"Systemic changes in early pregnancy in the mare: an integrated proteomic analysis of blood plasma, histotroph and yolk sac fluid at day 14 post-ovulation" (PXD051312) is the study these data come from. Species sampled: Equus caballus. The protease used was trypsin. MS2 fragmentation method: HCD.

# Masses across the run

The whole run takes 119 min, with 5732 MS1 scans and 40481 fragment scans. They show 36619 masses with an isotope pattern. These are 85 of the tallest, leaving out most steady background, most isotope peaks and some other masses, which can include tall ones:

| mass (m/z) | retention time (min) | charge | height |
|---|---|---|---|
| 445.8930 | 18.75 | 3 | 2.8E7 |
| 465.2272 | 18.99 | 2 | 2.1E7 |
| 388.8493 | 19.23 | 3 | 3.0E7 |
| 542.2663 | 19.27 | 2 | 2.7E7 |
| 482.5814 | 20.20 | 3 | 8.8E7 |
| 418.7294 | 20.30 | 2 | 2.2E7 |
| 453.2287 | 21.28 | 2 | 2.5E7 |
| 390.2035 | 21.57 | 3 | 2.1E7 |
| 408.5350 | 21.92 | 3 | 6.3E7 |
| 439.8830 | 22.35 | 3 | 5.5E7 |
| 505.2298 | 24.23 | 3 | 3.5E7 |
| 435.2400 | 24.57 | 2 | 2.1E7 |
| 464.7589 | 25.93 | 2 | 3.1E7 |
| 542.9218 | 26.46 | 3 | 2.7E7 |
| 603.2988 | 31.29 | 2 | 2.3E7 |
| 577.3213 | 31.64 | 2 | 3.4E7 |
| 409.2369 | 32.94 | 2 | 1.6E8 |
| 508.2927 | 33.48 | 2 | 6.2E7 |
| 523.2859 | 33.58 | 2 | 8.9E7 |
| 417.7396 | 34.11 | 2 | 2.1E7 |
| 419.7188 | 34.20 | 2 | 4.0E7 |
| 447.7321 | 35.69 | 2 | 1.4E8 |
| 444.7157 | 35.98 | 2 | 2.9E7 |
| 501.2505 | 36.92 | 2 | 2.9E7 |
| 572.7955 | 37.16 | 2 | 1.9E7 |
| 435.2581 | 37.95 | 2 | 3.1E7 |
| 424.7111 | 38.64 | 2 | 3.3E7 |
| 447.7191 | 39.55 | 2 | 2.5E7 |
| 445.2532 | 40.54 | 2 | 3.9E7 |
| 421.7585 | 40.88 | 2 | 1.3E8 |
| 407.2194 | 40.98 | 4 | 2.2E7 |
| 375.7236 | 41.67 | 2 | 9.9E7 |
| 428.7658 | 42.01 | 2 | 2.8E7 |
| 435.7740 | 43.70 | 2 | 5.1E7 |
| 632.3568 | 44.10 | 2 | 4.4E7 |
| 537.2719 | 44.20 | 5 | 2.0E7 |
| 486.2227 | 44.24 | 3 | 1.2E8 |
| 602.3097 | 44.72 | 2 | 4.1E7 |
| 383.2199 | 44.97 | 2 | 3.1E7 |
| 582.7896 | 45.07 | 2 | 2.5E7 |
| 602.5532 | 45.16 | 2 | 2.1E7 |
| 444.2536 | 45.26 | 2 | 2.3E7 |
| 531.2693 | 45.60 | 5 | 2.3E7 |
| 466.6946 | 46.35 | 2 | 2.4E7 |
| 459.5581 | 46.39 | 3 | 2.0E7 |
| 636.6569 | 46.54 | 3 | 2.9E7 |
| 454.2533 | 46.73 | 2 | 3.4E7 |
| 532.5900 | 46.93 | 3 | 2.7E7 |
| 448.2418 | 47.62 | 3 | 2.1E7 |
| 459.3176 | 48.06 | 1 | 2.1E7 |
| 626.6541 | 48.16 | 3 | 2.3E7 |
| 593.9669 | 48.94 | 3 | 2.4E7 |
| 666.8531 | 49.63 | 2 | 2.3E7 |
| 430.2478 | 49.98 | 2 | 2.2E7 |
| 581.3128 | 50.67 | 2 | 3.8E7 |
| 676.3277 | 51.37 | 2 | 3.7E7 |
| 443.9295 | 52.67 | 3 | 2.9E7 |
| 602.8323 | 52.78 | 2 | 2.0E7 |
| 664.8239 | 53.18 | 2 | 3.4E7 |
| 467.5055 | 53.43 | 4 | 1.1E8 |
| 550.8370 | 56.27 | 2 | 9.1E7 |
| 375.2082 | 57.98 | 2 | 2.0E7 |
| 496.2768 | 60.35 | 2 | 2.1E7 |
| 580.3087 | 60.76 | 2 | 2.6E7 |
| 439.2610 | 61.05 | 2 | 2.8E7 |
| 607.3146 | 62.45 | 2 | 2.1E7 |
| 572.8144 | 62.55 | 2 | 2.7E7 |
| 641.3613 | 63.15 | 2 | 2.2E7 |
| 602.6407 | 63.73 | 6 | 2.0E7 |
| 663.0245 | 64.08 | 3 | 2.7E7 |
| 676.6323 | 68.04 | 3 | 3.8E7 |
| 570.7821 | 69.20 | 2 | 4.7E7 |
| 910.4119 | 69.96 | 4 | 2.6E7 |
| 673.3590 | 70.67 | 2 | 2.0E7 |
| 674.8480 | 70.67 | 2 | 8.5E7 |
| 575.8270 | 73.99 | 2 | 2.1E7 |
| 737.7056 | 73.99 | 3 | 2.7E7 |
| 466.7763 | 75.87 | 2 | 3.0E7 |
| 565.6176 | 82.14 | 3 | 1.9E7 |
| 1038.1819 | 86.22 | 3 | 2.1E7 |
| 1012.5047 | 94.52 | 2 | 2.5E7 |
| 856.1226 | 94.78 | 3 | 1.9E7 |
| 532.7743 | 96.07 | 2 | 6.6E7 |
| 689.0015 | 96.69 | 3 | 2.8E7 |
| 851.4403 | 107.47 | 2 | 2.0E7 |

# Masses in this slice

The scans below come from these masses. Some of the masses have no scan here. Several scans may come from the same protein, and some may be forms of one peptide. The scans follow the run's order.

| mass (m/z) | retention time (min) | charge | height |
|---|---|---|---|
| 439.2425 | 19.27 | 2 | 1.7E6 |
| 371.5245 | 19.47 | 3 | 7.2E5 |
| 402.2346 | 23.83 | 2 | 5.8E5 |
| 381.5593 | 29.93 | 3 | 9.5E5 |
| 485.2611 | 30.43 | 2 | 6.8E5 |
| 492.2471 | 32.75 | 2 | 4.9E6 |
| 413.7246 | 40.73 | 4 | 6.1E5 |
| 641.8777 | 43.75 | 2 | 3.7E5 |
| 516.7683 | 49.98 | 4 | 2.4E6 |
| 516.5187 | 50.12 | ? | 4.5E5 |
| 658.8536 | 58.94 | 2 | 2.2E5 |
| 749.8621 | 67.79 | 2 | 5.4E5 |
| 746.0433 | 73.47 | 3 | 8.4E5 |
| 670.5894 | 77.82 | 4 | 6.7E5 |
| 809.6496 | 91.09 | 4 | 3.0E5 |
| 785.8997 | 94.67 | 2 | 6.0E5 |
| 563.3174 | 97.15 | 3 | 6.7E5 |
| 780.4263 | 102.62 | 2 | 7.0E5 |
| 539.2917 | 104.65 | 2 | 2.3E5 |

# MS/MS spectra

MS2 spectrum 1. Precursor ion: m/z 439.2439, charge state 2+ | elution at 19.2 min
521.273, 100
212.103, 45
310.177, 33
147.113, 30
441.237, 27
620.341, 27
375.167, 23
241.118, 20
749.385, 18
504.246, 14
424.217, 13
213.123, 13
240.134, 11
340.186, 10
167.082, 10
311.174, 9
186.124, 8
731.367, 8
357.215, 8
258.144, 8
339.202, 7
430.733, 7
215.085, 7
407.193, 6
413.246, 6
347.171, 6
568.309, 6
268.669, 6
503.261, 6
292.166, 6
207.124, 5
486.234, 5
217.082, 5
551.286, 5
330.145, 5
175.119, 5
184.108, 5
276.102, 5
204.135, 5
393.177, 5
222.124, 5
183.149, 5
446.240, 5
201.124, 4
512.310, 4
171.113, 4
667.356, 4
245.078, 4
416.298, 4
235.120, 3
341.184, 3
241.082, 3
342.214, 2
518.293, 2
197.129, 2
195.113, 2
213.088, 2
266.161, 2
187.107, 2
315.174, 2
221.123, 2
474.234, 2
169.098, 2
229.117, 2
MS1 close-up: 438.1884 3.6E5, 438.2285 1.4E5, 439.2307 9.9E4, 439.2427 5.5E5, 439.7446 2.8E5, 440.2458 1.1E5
Peak identities: y1 (147.113) | y2 (310.177) | y3 (424.217) | y4 (521.273) | y5 (620.341) | y6 (749.385) | b2 (258.144) | b3 (357.215) | b5 (568.309) | b6 (731.367) | y2-18 (292.166) | y3-17 (407.193) | y4-18 (503.261) | y4-17 (504.246) | b2-18 (240.134) | b2-17 (241.118) | b3-18 (339.202) | b3-17 (340.186) | b5-17 (551.286) | precursor-17^2+ (430.733) | PN-28 internal (184.108) | VP internal (197.129) | EV-28 internal (201.124) | PN internal (212.103) | EV internal (229.117) | VPN internal (311.174) | PNY internal (375.167) | VPNY internal (474.234)
Interpretation: KEVPNYK
Assignment confidence: confident

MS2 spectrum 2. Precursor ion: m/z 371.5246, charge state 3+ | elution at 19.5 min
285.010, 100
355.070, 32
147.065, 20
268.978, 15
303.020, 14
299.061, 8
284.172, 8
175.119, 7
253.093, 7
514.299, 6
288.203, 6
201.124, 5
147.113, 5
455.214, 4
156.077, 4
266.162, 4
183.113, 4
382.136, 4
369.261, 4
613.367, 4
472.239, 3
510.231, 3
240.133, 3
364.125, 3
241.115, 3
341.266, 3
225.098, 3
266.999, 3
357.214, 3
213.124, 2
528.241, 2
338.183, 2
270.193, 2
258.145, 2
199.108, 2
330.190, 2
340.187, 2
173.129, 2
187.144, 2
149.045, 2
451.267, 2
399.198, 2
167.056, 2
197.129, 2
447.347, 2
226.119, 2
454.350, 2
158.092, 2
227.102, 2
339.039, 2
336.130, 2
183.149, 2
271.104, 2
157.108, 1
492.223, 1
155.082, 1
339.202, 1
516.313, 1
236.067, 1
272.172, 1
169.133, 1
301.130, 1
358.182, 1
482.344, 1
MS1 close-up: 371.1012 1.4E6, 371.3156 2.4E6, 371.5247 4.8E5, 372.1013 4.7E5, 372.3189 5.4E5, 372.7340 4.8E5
Peak identities: y1 (147.113) | y2 (284.172) | y3 (399.198) | y4 (528.241) | b2 (258.145) | b3 (357.214) | b4 (472.239) | y2-18 (266.162) | y4-18 (510.231) | b2-18 (240.133) | b2-17 (241.115) | b3-18 (339.202) | b3-17 (340.187) | b4-17 (455.214)
Interpretation: KEVDLEDHK
Assignment confidence: fairly confident

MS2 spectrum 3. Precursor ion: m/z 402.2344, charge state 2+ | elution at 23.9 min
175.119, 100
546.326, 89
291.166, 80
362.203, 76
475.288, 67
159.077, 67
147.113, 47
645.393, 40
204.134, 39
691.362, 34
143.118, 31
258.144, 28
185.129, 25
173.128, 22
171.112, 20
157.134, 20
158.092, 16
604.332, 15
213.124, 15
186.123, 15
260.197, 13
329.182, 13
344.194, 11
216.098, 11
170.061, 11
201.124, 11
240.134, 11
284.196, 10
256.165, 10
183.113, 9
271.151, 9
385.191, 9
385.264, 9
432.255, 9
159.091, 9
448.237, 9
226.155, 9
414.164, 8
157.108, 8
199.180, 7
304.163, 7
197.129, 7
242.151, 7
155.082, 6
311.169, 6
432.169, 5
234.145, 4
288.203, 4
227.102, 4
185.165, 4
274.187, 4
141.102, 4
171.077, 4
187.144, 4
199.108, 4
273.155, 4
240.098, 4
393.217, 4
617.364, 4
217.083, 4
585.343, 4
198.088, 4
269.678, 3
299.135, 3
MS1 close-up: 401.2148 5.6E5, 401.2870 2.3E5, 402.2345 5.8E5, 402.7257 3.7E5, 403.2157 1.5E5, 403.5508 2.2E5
Peak identities: y1 (147.113) | y2 (204.134) | y3 (291.166) | y4 (362.203) | y5 (475.288) | y6 (546.326) | b2 (258.144) | b3 (329.182) | y2-18 (186.123) | y3-18 (273.155) | y4-18 (344.194) | b2-18 (240.134) | b3-18 (311.169) | b4-17^2+ (213.124) | AI-28 internal (157.134) | AS internal (159.077) | AI internal (185.129) | ASG-18 internal (198.088) | ASG internal (216.098) | AIA internal (256.165)
Interpretation: KEAIASGK
Assignment confidence: confident

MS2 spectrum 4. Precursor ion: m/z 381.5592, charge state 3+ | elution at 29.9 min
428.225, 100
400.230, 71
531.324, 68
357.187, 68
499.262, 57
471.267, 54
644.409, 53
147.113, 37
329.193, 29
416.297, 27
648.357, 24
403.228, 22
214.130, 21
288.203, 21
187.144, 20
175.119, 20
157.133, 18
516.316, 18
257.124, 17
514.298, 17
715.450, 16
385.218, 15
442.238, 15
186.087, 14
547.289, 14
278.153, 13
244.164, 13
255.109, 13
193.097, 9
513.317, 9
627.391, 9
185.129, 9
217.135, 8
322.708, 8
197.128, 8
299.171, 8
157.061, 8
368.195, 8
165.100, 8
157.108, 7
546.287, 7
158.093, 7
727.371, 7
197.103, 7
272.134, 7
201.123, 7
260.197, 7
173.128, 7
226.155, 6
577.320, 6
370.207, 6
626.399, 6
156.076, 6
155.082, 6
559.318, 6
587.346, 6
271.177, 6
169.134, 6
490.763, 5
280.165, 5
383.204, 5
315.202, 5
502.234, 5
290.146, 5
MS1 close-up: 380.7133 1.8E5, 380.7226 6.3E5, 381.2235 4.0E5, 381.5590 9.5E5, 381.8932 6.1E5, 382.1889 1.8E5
Peak identities: y1 (147.113) | y2 (260.197) | y3 (416.297) | y5 (644.409) | y5^2+ (322.708) | b3 (385.218) | b4 (499.262) | b6 (727.371) | b7^2+ (442.238) | y5-18 (626.399) | b3-17 (368.195) | a2 (201.123) | a4 (471.267)
Interpretation: LDRNVERIK
Assignment confidence: fairly confident

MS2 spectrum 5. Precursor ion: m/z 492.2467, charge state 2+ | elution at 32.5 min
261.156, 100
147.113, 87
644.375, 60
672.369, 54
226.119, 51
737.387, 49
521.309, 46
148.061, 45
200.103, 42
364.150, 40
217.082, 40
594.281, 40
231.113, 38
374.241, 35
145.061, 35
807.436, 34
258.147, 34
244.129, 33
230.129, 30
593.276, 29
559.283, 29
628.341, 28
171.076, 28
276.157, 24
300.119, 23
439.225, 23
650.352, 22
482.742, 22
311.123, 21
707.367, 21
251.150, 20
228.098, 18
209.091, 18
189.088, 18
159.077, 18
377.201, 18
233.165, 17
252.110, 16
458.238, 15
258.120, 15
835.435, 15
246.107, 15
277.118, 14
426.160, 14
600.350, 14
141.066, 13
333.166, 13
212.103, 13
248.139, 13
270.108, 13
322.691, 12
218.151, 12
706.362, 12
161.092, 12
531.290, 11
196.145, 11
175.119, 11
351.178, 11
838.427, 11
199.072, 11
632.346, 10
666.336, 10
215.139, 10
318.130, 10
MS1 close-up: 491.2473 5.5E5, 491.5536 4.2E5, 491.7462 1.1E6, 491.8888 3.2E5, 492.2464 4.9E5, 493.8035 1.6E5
Peak identities: y1 (147.113) | y2 (261.156) | y3 (374.241) | y4 (521.309) | y5 (650.352) | y6 (737.387) | y7 (838.427) | b2 (145.061) | b3 (246.107) | y2-17 (244.129) | y5-18 (632.346) | y8-18^2+ (439.225) | b3-18 (228.098) | precursor-18^2+ (482.742) | TSE-18 internal (300.119) | TSE internal (318.130) | SEF internal (364.150)
Interpretation: SGTSEFLNK selected as M+1
Assignment confidence: fairly confident

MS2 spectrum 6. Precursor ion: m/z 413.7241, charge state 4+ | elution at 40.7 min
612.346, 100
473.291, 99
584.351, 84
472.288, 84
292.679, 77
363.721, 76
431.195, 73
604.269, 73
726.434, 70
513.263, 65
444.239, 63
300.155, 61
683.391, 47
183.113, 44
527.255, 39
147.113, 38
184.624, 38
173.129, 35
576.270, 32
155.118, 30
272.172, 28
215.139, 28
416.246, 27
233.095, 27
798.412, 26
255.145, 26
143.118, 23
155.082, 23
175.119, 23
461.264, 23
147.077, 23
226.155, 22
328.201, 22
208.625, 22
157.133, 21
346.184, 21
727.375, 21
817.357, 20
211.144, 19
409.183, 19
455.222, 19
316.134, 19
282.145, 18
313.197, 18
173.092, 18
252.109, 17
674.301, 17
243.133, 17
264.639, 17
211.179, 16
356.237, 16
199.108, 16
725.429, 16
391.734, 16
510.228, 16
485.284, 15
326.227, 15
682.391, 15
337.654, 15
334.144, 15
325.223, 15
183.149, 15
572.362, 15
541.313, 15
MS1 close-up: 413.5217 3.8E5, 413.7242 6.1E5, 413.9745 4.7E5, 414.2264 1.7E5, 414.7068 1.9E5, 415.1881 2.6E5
Peak identities: y1 (147.113) | y4 (527.255) | y6 (727.375) | y6^3+ (243.133) | y7 (798.412) | b6 (612.346) | b7 (725.429) | y4-17 (510.228) | y8-18^2+ (455.222) | a2 (157.133) | a6 (584.351)
Interpretation: AIRDGVIEASINHEK
Assignment confidence: fairly confident

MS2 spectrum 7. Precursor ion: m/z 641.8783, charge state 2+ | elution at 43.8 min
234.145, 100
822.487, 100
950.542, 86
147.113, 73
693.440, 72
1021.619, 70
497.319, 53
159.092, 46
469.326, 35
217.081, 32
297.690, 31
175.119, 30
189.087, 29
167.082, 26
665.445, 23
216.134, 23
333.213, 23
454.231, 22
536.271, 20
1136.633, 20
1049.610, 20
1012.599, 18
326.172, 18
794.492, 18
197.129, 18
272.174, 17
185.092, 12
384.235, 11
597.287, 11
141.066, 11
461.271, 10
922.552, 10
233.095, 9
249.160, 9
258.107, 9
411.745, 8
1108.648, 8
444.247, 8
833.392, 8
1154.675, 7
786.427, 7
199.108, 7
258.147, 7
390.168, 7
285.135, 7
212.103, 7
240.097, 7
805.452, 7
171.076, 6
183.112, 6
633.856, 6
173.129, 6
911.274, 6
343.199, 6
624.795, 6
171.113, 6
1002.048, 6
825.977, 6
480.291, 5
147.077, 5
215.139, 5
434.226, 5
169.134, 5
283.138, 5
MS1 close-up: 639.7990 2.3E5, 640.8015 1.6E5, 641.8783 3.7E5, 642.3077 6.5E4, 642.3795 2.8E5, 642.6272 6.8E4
Peak identities: y1 (147.113) | y2 (234.145) | y3 (333.213) | y4 (461.271) | b3 (384.235) | b4 (497.319) | b5^2+ (297.690) | b6 (693.440) | b7 (822.487) | b7^2+ (411.745) | b8 (950.542) | b9 (1049.610) | b10 (1136.633) | y2-18 (216.134) | y4-17 (444.247) | b4-17 (480.291) | b7-17 (805.452) | a4 (469.326) | a6 (665.445) | a7 (794.492) | a8 (922.552) | a9 (1021.619) | a10 (1108.648) | PV-28 internal (169.134) | PV internal (197.129) | EQ-18 internal (240.097) | EQ internal (258.107) | PVE internal (326.172) | PVEQ internal (454.231)
Interpretation: RLNIPVEQVSK
Assignment confidence: confident

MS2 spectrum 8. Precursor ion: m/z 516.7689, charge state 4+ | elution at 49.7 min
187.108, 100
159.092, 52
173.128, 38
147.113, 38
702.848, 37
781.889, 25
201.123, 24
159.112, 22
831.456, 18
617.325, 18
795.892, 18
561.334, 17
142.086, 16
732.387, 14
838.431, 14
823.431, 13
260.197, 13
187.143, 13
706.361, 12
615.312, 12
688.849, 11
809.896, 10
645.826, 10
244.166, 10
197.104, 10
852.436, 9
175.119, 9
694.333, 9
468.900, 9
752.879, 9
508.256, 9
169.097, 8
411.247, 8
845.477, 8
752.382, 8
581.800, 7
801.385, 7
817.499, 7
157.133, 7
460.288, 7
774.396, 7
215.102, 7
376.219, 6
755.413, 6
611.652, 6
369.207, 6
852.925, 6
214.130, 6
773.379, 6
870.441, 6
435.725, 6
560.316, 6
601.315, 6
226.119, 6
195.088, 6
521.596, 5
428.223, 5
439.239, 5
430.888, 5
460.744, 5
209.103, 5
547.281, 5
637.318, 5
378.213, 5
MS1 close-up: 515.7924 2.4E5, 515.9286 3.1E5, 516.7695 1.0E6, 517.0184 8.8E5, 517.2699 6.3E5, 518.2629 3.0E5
Peak identities: y1 (147.113) | y2 (260.197) | y4 (560.316) | y11^2+ (706.361) | y15^3+ (617.325) | b2 (215.102) | b4 (428.223) | b11^2+ (615.312) | b12^2+ (688.849) | b13^2+ (752.879) | b14^2+ (809.896) | b5-17 (508.256) | b7-18 (732.387) | b14-17^2+ (801.385) | a2 (187.108) | GRPQ internal (439.239) | W immonium (159.092)
Interpretation: DVGRPQPGREHFQNWLK
Assignment confidence: confident

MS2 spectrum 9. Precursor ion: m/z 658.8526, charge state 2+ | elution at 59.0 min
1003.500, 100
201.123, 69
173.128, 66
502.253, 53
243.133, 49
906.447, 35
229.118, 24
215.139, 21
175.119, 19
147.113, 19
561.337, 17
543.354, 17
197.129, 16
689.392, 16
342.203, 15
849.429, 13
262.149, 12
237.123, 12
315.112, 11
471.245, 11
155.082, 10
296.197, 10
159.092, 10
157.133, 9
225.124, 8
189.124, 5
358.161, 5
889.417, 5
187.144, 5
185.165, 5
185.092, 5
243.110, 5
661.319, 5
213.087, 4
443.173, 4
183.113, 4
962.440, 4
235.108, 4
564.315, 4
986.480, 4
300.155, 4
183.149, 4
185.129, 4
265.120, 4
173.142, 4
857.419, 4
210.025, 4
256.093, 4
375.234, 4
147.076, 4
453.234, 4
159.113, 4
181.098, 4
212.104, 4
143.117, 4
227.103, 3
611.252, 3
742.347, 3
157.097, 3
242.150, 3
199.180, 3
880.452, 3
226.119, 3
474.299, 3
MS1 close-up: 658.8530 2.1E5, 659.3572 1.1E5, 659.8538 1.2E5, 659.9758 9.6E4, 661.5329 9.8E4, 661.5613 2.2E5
Peak identities: y1 (175.119) | y2 (262.149) | y3 (375.234) | y4 (474.299) | y5 (561.337) | y6 (689.392) | y7 (849.429) | y8 (906.447) | y9 (1003.500) | y9^2+ (502.253) | b2 (201.123) | y8-17 (889.417) | y9-17 (986.480) | b2-18 (183.113) | b3-18 (296.197) | a2 (173.128) | PG internal (155.082) | PGC(cam) internal (315.112) | PGC(cam)Q internal (443.173)
Interpretation: SLLPGC(cam)QSVISR
Assignment confidence: confident

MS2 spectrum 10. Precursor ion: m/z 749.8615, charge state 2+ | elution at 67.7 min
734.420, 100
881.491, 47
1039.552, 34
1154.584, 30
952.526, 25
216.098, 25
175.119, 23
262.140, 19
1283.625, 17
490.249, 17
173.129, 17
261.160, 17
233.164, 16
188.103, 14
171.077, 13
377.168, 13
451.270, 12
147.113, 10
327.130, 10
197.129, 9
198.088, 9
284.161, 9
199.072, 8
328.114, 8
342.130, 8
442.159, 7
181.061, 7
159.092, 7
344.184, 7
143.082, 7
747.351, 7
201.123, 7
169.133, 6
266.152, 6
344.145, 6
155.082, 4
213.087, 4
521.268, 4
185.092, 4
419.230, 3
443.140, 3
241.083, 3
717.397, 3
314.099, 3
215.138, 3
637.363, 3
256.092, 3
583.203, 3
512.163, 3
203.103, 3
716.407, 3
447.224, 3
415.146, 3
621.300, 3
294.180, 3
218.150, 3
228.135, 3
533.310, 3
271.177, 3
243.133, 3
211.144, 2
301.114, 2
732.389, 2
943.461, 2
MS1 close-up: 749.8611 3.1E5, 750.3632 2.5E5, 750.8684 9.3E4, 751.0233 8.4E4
Peak identities: y1 (175.119) | y3 (451.270) | y5 (637.363) | y6 (734.420) | y7 (881.491) | y8 (952.526) | y9 (1039.552) | y10 (1154.584) | y11 (1283.625) | b2 (216.098) | y2-17 (271.177) | y4-17 (533.310) | y6-18 (716.407) | y6-17 (717.397) | b2-18 (198.088) | b2-17 (199.072) | b3-18 (327.130) | b3-17 (328.114) | b4-18 (442.159) | b4-17 (443.140) | a2 (188.103) | PS internal (185.092) | PSV-18 internal (266.152) | PSV internal (284.161) | PSVY internal (447.224)
Interpretation: NTEDSAFPSVYIR
Assignment confidence: confident

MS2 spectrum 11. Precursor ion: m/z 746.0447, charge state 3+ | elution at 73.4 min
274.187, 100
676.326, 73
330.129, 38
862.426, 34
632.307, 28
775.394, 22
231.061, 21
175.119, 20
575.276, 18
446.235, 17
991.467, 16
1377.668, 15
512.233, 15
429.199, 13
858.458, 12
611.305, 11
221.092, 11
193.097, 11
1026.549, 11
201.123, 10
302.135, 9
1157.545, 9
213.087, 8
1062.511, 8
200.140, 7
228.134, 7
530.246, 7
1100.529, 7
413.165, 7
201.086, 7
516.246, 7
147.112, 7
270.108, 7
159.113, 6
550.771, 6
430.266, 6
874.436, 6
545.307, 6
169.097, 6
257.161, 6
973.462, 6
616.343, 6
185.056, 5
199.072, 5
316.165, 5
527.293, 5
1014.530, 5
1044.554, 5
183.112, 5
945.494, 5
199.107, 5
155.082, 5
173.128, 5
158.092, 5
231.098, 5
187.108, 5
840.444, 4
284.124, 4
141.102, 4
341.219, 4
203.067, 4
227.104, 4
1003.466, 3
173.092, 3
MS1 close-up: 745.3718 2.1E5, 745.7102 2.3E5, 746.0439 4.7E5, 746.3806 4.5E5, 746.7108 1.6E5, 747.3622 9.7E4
Peak identities: y1 (175.119) | y2 (274.187) | y4 (446.235) | y5 (575.276) | y6 (676.326) | y7 (775.394) | y8 (862.426) | y9 (991.467) | y10 (1062.511) | y13 (1377.668) | b2 (231.061) | b3 (330.129) | b4 (429.199) | b5 (530.246) | b8 (858.458) | b10 (1026.549) | y1-17 (158.092) | y2-17 (257.161) | y9-18 (973.462) | b5-18 (512.233) | b6-18 (611.305) | b8-18 (840.444) | a2 (203.067) | a3 (302.135) | PA-28 internal (141.102) | SV-28 internal (159.113) | PA internal (169.097) | AE-28 internal (173.092) | VT-28 internal (173.128) | VT-18 internal (183.112) | SV internal (187.108) | TP internal (199.107) | AE internal (201.086) | VT internal (201.123) | TE-18 internal (213.087) | TE internal (231.098) | PAF internal (316.165) | TVKT internal (430.266) | PAFAE internal (516.246)
Interpretation: DDVVTVKTPAFAESVTEGDVR selected as M+1
Assignment confidence: confident

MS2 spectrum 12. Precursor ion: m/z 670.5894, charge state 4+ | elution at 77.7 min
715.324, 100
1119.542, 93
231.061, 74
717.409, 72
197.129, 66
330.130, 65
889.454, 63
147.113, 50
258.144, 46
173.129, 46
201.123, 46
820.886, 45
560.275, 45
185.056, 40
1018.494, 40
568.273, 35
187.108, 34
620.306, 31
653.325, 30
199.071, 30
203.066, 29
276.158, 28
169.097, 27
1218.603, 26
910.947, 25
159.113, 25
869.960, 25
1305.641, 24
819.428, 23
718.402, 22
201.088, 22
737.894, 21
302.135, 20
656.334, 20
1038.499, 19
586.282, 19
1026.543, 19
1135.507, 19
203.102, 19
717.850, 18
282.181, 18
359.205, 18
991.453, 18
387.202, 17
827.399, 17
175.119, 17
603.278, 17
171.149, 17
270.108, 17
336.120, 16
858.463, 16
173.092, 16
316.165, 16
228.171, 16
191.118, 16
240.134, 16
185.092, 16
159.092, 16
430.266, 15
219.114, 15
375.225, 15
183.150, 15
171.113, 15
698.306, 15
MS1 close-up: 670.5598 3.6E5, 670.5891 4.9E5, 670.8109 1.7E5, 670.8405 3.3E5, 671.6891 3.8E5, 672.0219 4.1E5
Peak identities: y1 (147.113) | y2 (276.158) | y5 (717.409) | y5^2+ (359.205) | y7 (889.454) | y8 (1018.494) | y9 (1119.542) | y9^2+ (560.275) | y10 (1218.603) | y11 (1305.641) | y11^2+ (653.325) | y12^2+ (717.850) | y16^2+ (910.947) | b2 (231.061) | b3 (330.130) | b8 (858.463) | b10 (1026.543) | y2-18 (258.144) | a2 (203.066) | a3 (302.135) | SV-28 internal (159.113) | PA internal (169.097) | AE-28 internal (173.092) | VT-28 internal (173.129) | SV internal (187.108) | AF-28 internal (191.118) | AE internal (201.088) | VT internal (201.123) | AF internal (219.114) | VK internal (228.171) | PAF internal (316.165) | PAFA internal (387.202) | TVKT internal (430.266) | PAFAES internal (603.278) | W immonium (159.092)
Interpretation: DDVVTVKTPAFAESVTEGDVRWEK selected as M+1
Assignment confidence: confident

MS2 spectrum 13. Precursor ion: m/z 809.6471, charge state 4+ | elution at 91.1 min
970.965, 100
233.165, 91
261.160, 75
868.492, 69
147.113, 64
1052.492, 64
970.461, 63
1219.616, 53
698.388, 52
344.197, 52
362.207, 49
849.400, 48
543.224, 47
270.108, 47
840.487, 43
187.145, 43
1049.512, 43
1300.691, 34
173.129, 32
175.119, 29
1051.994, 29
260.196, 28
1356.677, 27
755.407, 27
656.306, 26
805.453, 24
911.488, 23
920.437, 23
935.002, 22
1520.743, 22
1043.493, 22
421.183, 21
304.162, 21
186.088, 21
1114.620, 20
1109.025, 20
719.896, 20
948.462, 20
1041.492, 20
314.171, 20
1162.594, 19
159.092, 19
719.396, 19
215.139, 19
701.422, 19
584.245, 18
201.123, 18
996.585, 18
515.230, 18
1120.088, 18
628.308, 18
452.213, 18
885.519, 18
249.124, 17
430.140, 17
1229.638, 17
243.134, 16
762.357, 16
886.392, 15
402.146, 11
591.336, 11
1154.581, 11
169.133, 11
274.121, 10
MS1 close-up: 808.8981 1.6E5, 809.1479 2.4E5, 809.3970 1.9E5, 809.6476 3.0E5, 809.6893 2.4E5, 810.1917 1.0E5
Peak identities: y1 (175.119) | y2 (304.162) | y6 (762.357) | y7 (849.400) | y8 (948.462) | y9 (1049.512) | y10 (1162.594) | y11 (1219.616) | y12 (1356.677) | y17^2+ (970.461) | y18^2+ (1051.994) | b2 (261.160) | b3 (362.207) | b3-18 (344.197) | a2 (233.165) | PGD internal (270.108) | PAHD internal (421.183) | PGDC(cam) internal (430.140) | PGDC(cam)L internal (543.224) | PAHDY internal (584.245) | PGDC(cam)LI internal (656.306) | y17^2+ iso1 (970.965) | y18^2+ iso1 (1052.492)
Interpretation: IFTLPGDC(cam)LIYPAHDYHGLTVSTVEEER selected as M+3
Assignment confidence: fairly confident

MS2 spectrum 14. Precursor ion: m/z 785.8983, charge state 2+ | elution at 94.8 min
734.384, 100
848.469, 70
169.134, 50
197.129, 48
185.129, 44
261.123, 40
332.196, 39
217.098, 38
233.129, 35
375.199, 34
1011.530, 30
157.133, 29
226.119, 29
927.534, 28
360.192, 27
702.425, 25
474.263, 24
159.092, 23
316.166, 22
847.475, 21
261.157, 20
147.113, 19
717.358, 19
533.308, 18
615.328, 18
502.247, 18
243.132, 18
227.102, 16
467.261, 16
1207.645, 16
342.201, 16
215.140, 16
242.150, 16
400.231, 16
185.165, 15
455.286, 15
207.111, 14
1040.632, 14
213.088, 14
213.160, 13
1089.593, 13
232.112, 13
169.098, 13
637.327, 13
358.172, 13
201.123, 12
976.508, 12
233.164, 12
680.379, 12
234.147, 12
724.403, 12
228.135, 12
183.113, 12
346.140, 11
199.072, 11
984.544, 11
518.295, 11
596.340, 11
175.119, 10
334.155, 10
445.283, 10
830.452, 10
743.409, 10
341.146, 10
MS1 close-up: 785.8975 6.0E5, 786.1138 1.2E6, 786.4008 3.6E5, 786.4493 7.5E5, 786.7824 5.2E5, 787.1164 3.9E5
Peak identities: y1 (147.113) | y2 (234.147) | y4 (533.308) | y5 (680.379) | y7 (848.469) | y8 (1011.530) | y10 (1207.645) | y6-17 (734.384) | y7-18 (830.452) | b2-18 (217.098) | b3-18 (346.140) | a2 (207.111) | PAF internal (316.166) | PVY internal (360.192) | PAFW internal (502.247) | PAFWL internal (615.328) | W immonium (159.092)
Interpretation: FSEPVYPAFWLSK
Assignment confidence: confident
Looks chimeric with: LAFIKEPQIQVLELPYVNNK, 3+, precursor 786.11. Ions: b2 (185.129) | y2 (261.157) | b3 (332.196) | y3 (375.199) | b4 (445.283) | y5 (637.327) | b8 (927.534) | y8 (976.508) | y9 (1089.593)

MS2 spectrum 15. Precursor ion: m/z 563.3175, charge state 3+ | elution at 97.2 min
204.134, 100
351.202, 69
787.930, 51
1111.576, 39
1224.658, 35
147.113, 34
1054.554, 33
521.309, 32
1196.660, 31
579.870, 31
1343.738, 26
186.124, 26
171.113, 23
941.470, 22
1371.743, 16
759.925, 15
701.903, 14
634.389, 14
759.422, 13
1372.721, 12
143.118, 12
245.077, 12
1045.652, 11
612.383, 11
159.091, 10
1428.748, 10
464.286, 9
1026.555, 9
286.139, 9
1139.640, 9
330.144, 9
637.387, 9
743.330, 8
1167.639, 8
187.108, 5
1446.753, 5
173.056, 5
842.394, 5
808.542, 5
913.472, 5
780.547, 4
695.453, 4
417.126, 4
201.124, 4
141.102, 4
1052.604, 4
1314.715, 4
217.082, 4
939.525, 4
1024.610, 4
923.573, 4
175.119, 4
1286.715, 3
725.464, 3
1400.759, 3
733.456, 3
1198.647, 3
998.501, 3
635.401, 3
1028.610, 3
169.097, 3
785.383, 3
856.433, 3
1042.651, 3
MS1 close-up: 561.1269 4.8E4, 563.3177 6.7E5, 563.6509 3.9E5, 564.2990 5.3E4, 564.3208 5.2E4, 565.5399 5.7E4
Peak identities: y1 (147.113) | y2 (204.134) | y3 (351.202) | y4 (464.286) | y5 (521.309) | y6 (634.389) | y7 (733.456) | y10 (1045.652) | y11^2+ (579.870) | y12^2+ (637.387) | y13^2+ (701.903) | y14^2+ (759.422) | y15^2+ (787.930) | b2 (171.113) | b3 (286.139) | b10 (1054.554) | b11 (1167.639) | b12 (1224.658) | y2-18 (186.124) | y2-17 (187.108) | a2 (143.118) | a10 (1026.555) | a11 (1139.640) | a12 (1196.660) | GD internal (173.056) | DE-28 internal (217.082) | DE internal (245.077) | GDED internal (417.126) | y14^2+ iso1 (759.925)
Interpretation: IGDEDIGRVVIGLFGK
Assignment confidence: confident

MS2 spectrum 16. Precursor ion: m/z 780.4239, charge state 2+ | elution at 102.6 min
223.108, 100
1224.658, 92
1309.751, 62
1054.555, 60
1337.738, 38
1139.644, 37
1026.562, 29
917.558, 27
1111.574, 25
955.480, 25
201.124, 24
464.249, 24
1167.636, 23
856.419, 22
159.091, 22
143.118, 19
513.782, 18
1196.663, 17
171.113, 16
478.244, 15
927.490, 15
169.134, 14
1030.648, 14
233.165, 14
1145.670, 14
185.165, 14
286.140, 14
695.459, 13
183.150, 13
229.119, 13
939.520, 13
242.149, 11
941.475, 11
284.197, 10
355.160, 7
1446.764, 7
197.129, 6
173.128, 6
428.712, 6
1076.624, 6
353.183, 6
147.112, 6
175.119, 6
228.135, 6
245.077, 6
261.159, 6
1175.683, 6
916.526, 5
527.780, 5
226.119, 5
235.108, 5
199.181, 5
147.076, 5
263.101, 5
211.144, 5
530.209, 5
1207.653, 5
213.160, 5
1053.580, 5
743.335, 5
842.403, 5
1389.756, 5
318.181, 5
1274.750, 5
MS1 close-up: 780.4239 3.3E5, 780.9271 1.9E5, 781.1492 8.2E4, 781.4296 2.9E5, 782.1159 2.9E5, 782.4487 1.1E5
Compared with scan 15, the neutral mass is about 128.10 Da lighter. The peaks in common include that scan's b2, b3, b10, b11 and b12. Moved by the same mass: scan 15's y3 to 223.108 (y2 here), y10 to 917.558 (y9 here).
Peak identities: y2 (223.108) | y9 (917.558) | y10 (1030.648) | y11 (1145.670) | y14 (1446.764) | b2 (171.113) | b3 (286.140) | b5 (530.209) | b8 (856.419) | b8^2+ (428.712) | b9 (955.480) | b9^2+ (478.244) | b10 (1054.555) | b10^2+ (527.780) | b11 (1167.636) | b12 (1224.658) | b13 (1337.738) | y3-18 (318.181) | a2 (143.118) | a9 (927.490) | a10 (1026.562) | a11 (1139.644) | a12 (1196.663) | a13 (1309.751) | VI-28 internal (185.165) | DI-28 internal (201.124) | VI internal (213.160) | DI internal (229.119) | LF-28 internal (233.165) | DE internal (245.077) | LF internal (261.159) | IGL internal (284.197)
Interpretation: IGDEDIGRVVIGLFG
Assignment confidence: confident

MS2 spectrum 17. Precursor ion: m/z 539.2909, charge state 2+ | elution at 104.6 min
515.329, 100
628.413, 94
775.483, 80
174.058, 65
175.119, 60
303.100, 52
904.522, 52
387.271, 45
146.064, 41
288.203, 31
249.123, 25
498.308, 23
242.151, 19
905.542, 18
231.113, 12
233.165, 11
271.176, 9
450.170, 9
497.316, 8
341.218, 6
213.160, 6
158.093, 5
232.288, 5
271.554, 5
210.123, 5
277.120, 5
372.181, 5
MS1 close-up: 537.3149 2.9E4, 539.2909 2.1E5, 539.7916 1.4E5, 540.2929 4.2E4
Peak identities: y1 (175.119) | y2 (288.203) | y3 (387.271) | y4 (515.329) | y5 (628.413) | y6 (775.483) | y7 (904.522) | b1 (174.058) | b2 (303.100) | b3 (450.170) | y1-17 (158.093) | y2-17 (271.176) | y4-18 (497.316) | y4-17 (498.308) | a1 (146.064) | VL internal (213.160) | LQ internal (242.151) | EF-28 internal (249.123) | EF internal (277.120) | LQV internal (341.218)
Interpretation: (ac)-MEFLQVLR
Assignment confidence: confident

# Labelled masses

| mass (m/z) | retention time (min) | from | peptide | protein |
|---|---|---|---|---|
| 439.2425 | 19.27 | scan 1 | KEVPNYK | RPS25 |
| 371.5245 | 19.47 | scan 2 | KEVDLEDHK | ATP12A |
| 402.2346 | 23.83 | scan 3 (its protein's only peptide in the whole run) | KEAIASGK | LAMA2 (rests on one peptide) |
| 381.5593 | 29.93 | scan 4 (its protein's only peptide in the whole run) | LDRNVERIK | CDON (rests on one peptide) |
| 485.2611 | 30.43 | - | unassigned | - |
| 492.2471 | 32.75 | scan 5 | SGTSEFLNK selected as M+1 | HSP90B1 |
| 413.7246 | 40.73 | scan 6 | AIRDGVIEASINHEK | PSMD3 |
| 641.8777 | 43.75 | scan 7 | RLNIPVEQVSK | ATP12A |
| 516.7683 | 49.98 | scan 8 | DVGRPQPGREHFQNWLK | TAGLN2 |
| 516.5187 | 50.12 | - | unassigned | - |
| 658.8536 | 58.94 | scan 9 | SLLPGC(cam)QSVISR | ETHE1 |
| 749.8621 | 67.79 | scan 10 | NTEDSAFPSVYIR | TRIM16 |
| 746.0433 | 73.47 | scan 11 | DDVVTVKTPAFAESVTEGDVR selected as M+1 | DLST |
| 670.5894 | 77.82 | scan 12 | DDVVTVKTPAFAESVTEGDVRWEK selected as M+1 | DLST |
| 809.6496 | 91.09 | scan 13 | IFTLPGDC(cam)LIYPAHDYHGLTVSTVEEER selected as M+3 | ETHE1 |
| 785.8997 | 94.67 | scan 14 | FSEPVYPAFWLSK | TRIM16 |
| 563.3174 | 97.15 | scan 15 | IGDEDIGRVVIGLFGK | PPIB |
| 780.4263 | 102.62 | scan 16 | IGDEDIGRVVIGLFG | PPIB |
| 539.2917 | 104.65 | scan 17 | (ac)-MEFLQVLR | NDUFA12 |

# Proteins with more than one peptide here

- Scans 2 and 7: 2 peptides of Sodium/potassium-transporting ATPase subunit alpha (ATP12A, F7DHD7). These scans cover residues 52-60 and 643-653 of its 1020 residues.
- Scans 9 and 13: 2 peptides of Persulfide dioxygenase ETHE1, mitochondrial (ETHE1, F7CNI8). These scans cover residues 93-104 and 182-209 of its 254 residues.
- Scans 10 and 14: 2 peptides of Tripartite motif containing 16 (TRIM16, A0A3Q2H6T2). These scans cover residues 263-275 and 499-511 of its 537 residues.
- Scans 11 and 12: 2 peptides of Dihydrolipoyllysine-residue succinyltransferase component of 2-oxoglutarate dehydrogenase complex, mitochondrial (DLST, A0A3Q2H146). These scans cover residues 156-179 of its 542 residues.
- Scans 15 and 16: 2 peptides of Peptidyl-prolyl cis-trans isomerase (PPIB, A5YBL8). These scans cover residues 52-67 of its 216 residues.